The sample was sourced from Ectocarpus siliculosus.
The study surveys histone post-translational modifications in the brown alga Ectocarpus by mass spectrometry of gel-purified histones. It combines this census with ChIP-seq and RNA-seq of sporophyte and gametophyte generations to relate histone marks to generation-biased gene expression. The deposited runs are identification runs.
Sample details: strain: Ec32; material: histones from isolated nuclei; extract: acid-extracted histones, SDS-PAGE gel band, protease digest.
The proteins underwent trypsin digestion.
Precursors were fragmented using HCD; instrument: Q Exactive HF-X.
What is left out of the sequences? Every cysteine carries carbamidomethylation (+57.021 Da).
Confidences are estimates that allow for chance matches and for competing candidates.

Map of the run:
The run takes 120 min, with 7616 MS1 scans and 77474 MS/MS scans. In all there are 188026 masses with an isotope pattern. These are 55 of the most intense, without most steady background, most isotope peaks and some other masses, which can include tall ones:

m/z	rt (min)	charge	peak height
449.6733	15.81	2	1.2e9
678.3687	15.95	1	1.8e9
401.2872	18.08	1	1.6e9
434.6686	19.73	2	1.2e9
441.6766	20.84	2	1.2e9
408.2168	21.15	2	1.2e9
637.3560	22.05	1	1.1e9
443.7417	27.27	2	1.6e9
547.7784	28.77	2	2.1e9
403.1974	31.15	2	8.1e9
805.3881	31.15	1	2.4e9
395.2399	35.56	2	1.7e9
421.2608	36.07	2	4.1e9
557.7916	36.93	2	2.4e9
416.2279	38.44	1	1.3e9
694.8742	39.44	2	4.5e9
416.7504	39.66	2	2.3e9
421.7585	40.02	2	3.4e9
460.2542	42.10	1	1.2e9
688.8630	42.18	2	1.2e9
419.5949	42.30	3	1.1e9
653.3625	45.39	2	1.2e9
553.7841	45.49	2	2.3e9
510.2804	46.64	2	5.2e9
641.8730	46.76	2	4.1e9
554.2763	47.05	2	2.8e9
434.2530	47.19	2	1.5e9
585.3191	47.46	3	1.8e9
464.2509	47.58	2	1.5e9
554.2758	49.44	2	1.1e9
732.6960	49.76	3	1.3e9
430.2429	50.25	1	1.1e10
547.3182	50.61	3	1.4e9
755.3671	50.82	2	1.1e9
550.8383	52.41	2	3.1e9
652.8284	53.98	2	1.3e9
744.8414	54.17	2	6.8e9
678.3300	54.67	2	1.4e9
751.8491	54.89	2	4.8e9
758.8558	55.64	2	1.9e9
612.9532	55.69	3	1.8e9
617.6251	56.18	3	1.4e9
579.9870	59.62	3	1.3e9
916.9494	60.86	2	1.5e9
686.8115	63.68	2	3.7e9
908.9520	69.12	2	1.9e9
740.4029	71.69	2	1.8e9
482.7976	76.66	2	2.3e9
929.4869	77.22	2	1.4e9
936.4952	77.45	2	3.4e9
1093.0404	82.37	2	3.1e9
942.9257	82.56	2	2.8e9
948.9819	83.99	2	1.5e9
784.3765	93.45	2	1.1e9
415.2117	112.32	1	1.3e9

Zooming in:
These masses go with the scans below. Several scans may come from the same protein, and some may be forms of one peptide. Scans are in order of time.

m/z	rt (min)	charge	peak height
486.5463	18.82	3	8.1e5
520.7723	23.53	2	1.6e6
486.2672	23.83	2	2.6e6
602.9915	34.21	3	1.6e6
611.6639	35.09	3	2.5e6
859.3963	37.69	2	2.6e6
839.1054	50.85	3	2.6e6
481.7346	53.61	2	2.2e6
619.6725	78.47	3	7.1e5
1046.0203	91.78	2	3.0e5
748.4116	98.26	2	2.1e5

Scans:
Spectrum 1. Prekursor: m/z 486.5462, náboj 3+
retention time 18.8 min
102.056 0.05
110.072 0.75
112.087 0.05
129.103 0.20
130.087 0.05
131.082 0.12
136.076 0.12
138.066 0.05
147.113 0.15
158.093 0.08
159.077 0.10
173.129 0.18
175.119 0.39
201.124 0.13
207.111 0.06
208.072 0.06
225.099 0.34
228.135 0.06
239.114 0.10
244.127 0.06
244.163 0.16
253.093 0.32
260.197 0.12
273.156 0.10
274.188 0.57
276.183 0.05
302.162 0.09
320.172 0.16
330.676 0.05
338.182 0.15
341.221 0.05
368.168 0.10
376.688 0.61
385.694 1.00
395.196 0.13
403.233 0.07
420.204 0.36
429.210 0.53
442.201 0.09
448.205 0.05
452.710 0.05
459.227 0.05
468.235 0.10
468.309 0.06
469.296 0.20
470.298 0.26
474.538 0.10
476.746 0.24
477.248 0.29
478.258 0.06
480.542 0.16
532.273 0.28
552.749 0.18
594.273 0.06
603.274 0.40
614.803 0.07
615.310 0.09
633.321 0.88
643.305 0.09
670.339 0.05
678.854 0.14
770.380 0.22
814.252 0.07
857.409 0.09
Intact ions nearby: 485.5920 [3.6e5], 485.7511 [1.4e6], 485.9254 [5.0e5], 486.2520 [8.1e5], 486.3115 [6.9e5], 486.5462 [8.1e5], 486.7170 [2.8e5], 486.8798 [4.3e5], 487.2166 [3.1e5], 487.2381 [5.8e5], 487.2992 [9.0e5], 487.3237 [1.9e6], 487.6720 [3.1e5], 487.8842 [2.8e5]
Match: DHTAEDEAERER
Estimated probability: 99%
Protein: PPM-type phosphatase domain-containing protein (Esi_0044_0071, D8LND4)
Fragment matches: 175.12 (y1), 330.68 (y5 2+), 395.20 (y6 2+), 452.71 (y7 2+), 552.75 (y9 2+), 603.27 (y10 2+), 448.21 (y11 3+), 253.09 (b2), 158.09 (y1-NH3), 594.27 (y10-H2O 2+), 225.10 (a2), 480.54 (precursor-H2O 3+), 102.06 (E immonium), 110.07 (H immonium), 112.09 (R-NH3 immonium)
Likely co-fragmented peptide: LSHTEEVR [z=2] - 201.12 (b2), 274.19 (y2), 338.18 (b3), 403.23 (y3), 532.27 (y4), 633.32 (y5), 770.38 (y6), 857.41 (y7)

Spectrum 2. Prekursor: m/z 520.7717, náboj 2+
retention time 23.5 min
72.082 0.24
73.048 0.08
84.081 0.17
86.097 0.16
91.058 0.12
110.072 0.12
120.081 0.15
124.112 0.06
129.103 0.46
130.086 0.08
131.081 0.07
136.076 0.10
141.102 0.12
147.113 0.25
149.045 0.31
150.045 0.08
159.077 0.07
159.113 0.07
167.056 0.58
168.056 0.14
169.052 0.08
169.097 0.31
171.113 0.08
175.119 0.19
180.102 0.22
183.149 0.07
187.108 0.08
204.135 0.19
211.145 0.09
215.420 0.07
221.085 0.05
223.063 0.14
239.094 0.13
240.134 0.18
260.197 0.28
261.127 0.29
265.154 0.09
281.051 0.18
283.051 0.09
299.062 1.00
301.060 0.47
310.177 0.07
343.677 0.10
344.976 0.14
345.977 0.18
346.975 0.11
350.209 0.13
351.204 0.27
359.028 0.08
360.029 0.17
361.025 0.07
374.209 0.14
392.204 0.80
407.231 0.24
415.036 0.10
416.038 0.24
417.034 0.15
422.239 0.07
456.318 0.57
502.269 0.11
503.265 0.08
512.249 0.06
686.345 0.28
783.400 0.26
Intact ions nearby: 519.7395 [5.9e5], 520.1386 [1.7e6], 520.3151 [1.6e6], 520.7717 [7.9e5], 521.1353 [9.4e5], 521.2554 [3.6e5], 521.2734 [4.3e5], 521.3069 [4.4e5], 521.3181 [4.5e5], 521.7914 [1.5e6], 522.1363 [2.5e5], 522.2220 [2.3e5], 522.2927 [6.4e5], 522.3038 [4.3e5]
Match: VSAPPSPNSGK
Estimated probability: 99%
Protein: Uncharacterized protein (Esi_0186_0014, D8LH16)
Fragment matches: 147.11 (y1), 204.14 (y2), 686.35 (y7), 343.68 (y7 2+), 783.40 (y8), 392.20 (y8 2+), 187.11 (b2), 129.10 (y1-H2O), 130.09 (y1-NH3), 169.10 (b2-H2O), 240.13 (b3-H2O), 159.11 (a2), 72.08 (V immonium), 84.08 (K-NH3 immonium)

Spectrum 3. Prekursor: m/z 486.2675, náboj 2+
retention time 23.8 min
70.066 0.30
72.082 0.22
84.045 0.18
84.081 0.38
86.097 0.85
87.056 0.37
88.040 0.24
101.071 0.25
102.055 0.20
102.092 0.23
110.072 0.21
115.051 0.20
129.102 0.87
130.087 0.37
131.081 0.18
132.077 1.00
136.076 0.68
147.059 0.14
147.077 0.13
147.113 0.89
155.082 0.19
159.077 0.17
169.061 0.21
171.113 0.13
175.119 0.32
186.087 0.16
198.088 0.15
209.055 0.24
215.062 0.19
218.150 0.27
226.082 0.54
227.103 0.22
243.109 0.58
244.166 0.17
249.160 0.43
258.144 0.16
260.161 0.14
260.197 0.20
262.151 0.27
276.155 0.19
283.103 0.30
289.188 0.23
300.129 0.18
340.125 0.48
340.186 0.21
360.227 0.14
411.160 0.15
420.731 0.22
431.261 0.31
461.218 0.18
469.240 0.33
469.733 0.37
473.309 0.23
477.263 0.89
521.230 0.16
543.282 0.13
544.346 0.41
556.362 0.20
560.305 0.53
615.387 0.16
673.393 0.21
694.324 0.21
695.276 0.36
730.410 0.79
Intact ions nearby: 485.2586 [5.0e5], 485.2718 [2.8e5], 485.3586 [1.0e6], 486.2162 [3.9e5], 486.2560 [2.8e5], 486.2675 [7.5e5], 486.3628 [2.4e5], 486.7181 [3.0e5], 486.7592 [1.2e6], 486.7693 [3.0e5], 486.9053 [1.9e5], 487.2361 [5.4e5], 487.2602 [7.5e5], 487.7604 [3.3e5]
Match: NAGRGGARGR
Estimated probability: 45%
Runners-up: GAGGGGARGRR (confidence 15%); EPALDNLAK via the M+1 peak (confidence 10%)
Fragment matches, assuming the first: 175.12 (y1), 186.09 (b2), 243.11 (b3), 420.73 (y9-NH3 2+), 169.06 (b2-NH3), 226.08 (b3-NH3), 87.06 (a1), 477.26 (precursor-H2O 2+)
Likely co-fragmented peptide: NQGIEAAAAK [z=2] - 147.11 (y1), 218.15 (y2), 289.19 (y3), 300.13 (b3), 360.23 (y4), 431.26 (y5), 560.31 (y6), 730.41 (y8)

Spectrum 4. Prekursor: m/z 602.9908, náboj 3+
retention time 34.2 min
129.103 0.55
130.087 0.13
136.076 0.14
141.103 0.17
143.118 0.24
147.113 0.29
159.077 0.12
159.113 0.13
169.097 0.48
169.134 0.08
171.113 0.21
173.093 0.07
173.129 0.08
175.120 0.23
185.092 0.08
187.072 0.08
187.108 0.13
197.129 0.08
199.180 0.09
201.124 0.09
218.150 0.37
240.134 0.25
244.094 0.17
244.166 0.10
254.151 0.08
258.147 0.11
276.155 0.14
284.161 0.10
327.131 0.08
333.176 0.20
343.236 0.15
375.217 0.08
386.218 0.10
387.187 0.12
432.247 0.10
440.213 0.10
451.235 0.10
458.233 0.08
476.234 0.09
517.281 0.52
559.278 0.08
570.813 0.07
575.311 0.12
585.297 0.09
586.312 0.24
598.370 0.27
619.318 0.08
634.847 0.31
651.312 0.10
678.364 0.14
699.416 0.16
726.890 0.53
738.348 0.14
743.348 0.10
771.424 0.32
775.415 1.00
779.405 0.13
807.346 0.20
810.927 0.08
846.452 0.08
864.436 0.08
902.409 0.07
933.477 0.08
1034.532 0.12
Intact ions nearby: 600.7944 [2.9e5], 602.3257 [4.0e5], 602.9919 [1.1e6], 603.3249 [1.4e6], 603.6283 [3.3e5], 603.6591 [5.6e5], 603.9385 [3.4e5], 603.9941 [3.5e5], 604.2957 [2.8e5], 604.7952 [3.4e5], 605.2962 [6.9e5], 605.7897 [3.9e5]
Match: VSAPPSPNSAKPVVAEEK
Estimated probability: 99%
Protein: Uncharacterized protein (Esi_0186_0014, D8LH16)
Fragment matches: 147.11 (y1), 276.16 (y2), 476.23 (y4), 575.31 (y5), 771.42 (y7), 386.22 (y7 2+), 586.31 (y11 2+), 634.85 (y12 2+), 678.36 (y13 2+), 726.89 (y14 2+), 775.42 (y15 2+), 517.28 (y15 3+), 810.93 (y16 2+), 187.11 (b2), 258.15 (b3), 129.10 (y1-H2O), 130.09 (y1-NH3), 387.19 (y3-H2O), 169.10 (b2-H2O), 240.13 (b3-H2O), 159.11 (a2), 143.12 (int(VA-CO)), 159.08 (int(SA)), 169.13 (int(PV-CO)), 171.11 (int(VA)), 185.09 (int(PS)), 197.13 (int(PV))

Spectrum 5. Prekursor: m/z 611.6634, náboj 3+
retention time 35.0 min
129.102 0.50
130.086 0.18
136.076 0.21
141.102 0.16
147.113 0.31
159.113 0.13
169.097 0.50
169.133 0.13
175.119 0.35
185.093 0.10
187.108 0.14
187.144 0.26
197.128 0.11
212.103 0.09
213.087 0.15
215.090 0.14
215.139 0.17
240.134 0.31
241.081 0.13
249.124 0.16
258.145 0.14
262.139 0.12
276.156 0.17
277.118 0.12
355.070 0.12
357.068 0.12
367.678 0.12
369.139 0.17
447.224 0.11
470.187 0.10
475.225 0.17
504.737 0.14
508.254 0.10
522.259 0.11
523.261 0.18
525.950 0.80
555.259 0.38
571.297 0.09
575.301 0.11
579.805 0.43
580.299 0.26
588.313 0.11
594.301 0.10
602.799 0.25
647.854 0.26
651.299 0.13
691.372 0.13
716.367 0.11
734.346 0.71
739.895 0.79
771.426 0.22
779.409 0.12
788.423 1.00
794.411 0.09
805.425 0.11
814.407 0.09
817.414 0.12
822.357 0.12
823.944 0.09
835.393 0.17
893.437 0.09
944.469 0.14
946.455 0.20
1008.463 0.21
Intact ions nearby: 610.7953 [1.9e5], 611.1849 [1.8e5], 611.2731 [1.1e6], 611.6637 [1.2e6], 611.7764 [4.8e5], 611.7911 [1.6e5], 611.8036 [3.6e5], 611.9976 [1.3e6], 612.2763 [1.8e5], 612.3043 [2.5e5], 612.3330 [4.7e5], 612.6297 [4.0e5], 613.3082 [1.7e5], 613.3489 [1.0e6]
Match: VSAPPSPNSPKPVVAEEK
Estimated probability: 99%
Protein: Uncharacterized protein (Esi_0186_0014, D8LH16)
Fragment matches: 147.11 (y1), 276.16 (y2), 575.30 (y5), 771.43 (y7), 647.85 (y12 2+), 691.37 (y13 2+), 739.90 (y14 2+), 788.42 (y15 2+), 525.95 (y15 3+), 823.94 (y16 2+), 187.11 (b2), 258.15 (b3), 129.10 (y1-H2O), 130.09 (y1-NH3), 169.10 (b2-H2O), 240.13 (b3-H2O), 159.11 (a2)

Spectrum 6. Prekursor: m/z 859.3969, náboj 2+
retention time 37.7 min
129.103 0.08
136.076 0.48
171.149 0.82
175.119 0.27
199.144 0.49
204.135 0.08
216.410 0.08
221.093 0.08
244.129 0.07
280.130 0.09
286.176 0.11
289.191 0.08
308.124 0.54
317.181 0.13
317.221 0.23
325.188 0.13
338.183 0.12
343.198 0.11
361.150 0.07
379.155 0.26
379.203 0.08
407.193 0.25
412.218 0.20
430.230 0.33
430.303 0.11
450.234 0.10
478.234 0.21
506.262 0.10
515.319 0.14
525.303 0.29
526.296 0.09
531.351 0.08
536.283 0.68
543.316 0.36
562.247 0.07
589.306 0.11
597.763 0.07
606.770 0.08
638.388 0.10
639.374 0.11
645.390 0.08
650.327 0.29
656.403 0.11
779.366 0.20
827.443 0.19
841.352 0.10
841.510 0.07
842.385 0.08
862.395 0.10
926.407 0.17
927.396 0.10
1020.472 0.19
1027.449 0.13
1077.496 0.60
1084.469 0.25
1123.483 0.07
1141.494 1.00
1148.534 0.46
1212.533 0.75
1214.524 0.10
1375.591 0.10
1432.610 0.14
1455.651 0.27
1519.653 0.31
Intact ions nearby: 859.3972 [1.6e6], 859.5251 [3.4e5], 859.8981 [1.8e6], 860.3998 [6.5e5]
Match: VVSGYAGGTM(ox)ENPTYR
Estimated probability: 99%
Protein: peptide-methionine (S)-S-oxide reductase (MSRA, D7FQ21)
Fragment matches: 175.12 (y1), 338.18 (y2), 536.28 (y4), 650.33 (y5), 779.37 (y6), 926.41 (y7), 1027.45 (y8), 1084.47 (y9), 1141.49 (y10), 1212.53 (y11), 606.77 (y11 2+), 1375.59 (y12), 1432.61 (y13), 1519.65 (y14), 199.14 (b2), 286.18 (b3), 343.20 (b4), 506.26 (b5), 1020.47 (y9-CH4SO), 1077.50 (y10-CH4SO), 1123.48 (y10-H2O), 562.25 (y10-H2O 2+), 1148.53 (y11-CH4SO), 597.76 (y11-H2O 2+), 1455.65 (y14-CH4SO), 325.19 (b4-H2O), 171.15 (a2), 221.09 (int(GY)), 244.13 (int(VSG)), 308.12 (int(SGY)), 407.19 (int(VSGY)), 136.08 (Y immonium)

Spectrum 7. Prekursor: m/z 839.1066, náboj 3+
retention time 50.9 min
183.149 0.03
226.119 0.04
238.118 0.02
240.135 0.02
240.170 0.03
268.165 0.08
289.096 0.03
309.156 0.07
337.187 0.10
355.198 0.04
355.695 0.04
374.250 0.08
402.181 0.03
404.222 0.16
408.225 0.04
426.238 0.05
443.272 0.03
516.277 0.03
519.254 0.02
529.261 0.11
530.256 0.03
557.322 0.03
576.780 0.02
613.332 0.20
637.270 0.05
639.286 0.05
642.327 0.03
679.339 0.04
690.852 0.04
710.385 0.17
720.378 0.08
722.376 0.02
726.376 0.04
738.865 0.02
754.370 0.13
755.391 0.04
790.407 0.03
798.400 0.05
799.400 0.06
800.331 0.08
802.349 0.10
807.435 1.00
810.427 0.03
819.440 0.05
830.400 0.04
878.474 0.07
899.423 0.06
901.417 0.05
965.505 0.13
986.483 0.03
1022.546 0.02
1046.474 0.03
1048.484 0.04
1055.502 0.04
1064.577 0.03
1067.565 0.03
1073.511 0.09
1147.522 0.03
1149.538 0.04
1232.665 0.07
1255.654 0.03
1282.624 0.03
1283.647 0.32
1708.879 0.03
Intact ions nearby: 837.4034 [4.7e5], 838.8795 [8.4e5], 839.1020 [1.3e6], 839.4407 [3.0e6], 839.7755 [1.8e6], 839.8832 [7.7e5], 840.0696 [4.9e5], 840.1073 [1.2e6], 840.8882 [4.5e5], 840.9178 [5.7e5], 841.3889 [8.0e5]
Match: KEEAAPTATSSPLPAVSAPPPPNTGK
Estimated probability: 99%
Protein: Uncharacterized protein (Esi_0186_0014, D8LH16)
Fragment matches: 516.28 (y5), 613.33 (y6), 710.39 (y7), 355.70 (y7 2+), 807.44 (y8), 404.22 (y8 2+), 878.47 (y9), 965.51 (y10), 1064.58 (y11), 1232.67 (y13), 529.26 (b5), 798.40 (b8), 986.48 (b10), 1073.51 (b11), 1283.65 (b13), 642.33 (b13 2+), 690.85 (b14 2+), 726.38 (b15 2+), 1708.88 (b18), 790.41 (y8-NH3), 240.14 (b2-H2O), 1055.50 (b11-H2O), 576.78 (b12-H2O 2+), 1255.65 (a13), 268.17 (int(PAV)), 309.16 (int(PPN)), 355.20 (int(PAVS)), 426.24 (int(PAVSA))

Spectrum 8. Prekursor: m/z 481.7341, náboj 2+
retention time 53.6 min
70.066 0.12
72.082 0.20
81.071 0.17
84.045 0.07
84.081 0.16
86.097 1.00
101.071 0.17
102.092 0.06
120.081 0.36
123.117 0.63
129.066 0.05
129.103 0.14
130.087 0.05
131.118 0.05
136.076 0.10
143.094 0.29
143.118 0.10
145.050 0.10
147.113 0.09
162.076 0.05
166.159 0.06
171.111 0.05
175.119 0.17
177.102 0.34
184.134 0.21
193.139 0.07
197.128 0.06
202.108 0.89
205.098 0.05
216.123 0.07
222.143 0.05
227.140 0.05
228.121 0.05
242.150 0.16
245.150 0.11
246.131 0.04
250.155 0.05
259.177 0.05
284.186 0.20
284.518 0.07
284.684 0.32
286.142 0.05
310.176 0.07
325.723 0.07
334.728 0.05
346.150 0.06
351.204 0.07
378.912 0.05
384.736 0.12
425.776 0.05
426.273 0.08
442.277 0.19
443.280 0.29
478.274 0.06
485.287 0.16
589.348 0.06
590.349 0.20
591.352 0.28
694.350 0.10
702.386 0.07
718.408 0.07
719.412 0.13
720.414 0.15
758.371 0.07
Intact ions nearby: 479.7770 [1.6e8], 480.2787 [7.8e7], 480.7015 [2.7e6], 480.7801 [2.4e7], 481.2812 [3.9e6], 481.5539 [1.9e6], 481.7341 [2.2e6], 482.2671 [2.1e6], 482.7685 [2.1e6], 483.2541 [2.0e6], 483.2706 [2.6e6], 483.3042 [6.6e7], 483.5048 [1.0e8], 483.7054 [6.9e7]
Match: GFGDLYYK
Estimated probability: 35%
Protein: PPM-type phosphatase domain-containing protein (Esi_0044_0071, D8LND4), if the peptide is right
Fragment matches: 147.11 (y1), 310.18 (y2), 758.37 (y6), 205.10 (b2), 129.10 (y1-H2O), 130.09 (y1-NH3), 177.10 (a2), 286.14 (int(GDL)), 84.08 (K-NH3 immonium), 86.10 (L/I immonium), 120.08 (F immonium), 136.08 (Y immonium)

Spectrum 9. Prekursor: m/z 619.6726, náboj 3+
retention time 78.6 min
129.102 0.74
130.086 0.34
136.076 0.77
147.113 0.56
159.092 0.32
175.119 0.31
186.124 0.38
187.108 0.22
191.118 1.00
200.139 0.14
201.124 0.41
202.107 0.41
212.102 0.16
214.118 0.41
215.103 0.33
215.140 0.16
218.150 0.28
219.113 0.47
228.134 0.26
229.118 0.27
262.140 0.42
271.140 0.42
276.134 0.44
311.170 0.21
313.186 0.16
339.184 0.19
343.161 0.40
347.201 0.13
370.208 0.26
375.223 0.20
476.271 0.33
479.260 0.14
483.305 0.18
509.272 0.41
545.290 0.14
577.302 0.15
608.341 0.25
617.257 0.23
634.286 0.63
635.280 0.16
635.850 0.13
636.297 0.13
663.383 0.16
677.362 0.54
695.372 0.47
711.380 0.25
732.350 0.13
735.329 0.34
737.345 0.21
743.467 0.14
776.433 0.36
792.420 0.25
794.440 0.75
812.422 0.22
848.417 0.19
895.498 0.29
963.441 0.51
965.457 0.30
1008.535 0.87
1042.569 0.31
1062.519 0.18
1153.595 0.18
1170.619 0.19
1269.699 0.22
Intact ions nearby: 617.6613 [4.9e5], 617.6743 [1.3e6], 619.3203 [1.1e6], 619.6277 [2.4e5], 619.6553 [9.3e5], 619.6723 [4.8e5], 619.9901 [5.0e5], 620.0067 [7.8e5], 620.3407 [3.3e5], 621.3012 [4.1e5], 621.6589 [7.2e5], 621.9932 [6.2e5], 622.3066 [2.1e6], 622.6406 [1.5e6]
Match: AFGVNVVQFGQHILEAK
Estimated probability: 99%
Protein: Serine racemase (Esi_0011_0179, D8LCR6)
Fragment matches: 147.11 (y1), 218.15 (y2), 895.50 (y8), 1042.57 (y9), 1170.62 (y10), 1269.70 (y11), 219.11 (b2), 276.13 (b3), 129.10 (y1-H2O), 130.09 (y1-NH3), 200.14 (y2-H2O), 201.12 (y2-NH3), 347.20 (y6-NH3 2+), 1153.60 (y10-NH3), 577.30 (y10-NH3 2+), 191.12 (a2), 271.14 (int(GVN)), 313.19 (int(VNV)), 370.21 (int(GVNV))

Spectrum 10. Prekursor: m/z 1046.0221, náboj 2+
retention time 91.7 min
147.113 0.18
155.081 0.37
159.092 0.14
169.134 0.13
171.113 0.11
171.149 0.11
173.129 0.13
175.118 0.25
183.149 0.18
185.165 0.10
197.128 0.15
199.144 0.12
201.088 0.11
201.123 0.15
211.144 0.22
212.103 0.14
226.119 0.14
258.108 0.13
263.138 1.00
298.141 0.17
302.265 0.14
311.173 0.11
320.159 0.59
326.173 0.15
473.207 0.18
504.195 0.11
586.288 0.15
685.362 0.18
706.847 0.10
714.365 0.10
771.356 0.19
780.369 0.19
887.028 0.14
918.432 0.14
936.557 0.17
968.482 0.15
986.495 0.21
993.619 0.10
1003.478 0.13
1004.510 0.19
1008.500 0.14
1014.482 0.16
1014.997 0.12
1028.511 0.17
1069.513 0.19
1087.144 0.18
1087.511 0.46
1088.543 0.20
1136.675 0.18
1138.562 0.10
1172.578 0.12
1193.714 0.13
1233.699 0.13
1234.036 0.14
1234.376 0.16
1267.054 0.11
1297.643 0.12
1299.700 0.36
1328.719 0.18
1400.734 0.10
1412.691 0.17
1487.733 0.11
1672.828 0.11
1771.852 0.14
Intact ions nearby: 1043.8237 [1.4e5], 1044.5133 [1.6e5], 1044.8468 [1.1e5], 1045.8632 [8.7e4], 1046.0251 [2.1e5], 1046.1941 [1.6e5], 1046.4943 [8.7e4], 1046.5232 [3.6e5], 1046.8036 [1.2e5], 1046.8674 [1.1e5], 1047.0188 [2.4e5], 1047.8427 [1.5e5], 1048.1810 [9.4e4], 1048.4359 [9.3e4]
Match: VASQDEDKLTPLDM(ox)LVGPF
Estimated probability: 99%
Protein: Uncharacterized protein (Esi_0186_0014, D8LH16)
Fragment matches: 263.14 (y2), 320.16 (y3), 1004.51 (y9), 171.11 (b2), 986.50 (b9), 1087.51 (b10), 1297.64 (b12), 1412.69 (b13), 706.85 (b13 2+), 780.37 (b14 2+), 1672.83 (b15), 1771.85 (b16), 1328.72 (y12-H2O), 968.48 (b9-H2O), 1069.51 (b10-H2O), 771.36 (b14-H2O 2+), 326.17 (int(PLD)), 473.21 (int(PLDM(ox))), 586.29 (int(PLDM(ox)L)), 685.36 (int(PLDM(ox)LV))

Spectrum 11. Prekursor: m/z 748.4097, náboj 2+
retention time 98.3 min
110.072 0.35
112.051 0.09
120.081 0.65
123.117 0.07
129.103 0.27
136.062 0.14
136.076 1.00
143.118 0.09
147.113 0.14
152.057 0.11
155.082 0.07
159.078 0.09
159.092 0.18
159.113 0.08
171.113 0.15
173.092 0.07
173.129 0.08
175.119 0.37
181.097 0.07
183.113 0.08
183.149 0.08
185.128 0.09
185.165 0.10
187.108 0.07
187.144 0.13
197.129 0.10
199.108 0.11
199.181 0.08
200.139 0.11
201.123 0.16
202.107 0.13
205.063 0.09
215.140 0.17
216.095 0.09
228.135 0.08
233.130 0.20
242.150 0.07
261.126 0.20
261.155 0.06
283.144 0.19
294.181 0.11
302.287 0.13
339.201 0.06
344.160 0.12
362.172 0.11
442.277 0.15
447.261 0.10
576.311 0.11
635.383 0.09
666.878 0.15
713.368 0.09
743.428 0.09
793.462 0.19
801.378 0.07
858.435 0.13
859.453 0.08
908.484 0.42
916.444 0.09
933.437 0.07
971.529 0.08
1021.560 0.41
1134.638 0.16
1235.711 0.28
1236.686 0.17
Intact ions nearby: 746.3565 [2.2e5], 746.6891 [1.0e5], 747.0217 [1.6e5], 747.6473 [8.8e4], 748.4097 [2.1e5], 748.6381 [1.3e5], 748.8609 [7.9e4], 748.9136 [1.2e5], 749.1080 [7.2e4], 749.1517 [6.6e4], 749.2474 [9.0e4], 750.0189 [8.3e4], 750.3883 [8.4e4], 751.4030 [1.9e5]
Match: YPTLLDSAFSILR
Estimated probability: 99%
Protein: non-specific serine/threonine protein kinase (TOR1, D7G264)
Fragment matches: 175.12 (y1), 635.38 (y5), 793.46 (y7), 908.48 (y8), 1021.56 (y9), 1134.64 (y10), 1235.71 (y11), 666.88 (y12 2+), 261.13 (b2), 362.17 (b3), 344.16 (b3-H2O), 233.13 (a2), 159.08 (int(SA)), 171.11 (int(PT-CO)), 173.13 (int(SI-CO)), 181.10 (int(PT-H2O)), 183.11 (int(SI-H2O)), 187.14 (int(TL-CO)), 197.13 (int(TL-H2O)), 199.11 (int(PT)), 201.12 (int(SI)), 215.14 (int(TL)), 120.08 (F immonium), 136.08 (Y immonium)

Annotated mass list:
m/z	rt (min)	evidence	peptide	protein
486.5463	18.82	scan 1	DHTAEDEAERER	PPM-type phosphatase domain-containing protein (D8LND4)
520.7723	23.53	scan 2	VSAPPSPNSGK	Uncharacterized protein (D8LH16)
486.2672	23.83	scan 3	NAGRGGARGR (only a guess)	-
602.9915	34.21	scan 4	VSAPPSPNSAKPVVAEEK	Uncharacterized protein (D8LH16)
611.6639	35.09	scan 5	VSAPPSPNSPKPVVAEEK	Uncharacterized protein (D8LH16)
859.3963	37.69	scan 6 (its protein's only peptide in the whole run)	VVSGYAGGTM(ox)ENPTYR	MSRA (rests on one peptide)
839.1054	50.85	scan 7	KEEAAPTATSSPLPAVSAPPPPNTGK	Uncharacterized protein (D8LH16)
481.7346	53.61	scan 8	GFGDLYYK (only a guess)	PPM-type phosphatase domain-containing protein (D8LND4), if the peptide is right
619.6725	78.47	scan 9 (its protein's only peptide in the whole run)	AFGVNVVQFGQHILEAK	Serine racemase (D8LCR6) (rests on one peptide)
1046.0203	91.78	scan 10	VASQDEDKLTPLDM(ox)LVGPF	Uncharacterized protein (D8LH16)
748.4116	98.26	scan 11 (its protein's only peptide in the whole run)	YPTLLDSAFSILR	TOR1 (rests on one peptide)

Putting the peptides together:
- Scans 2, 4, 5, 7 and 10: 5 peptides of Uncharacterized protein (Esi_0186_0014, D8LH16). These scans cover residues 228-256, 265-290, 302-319 and 588-606 of its 774 residues.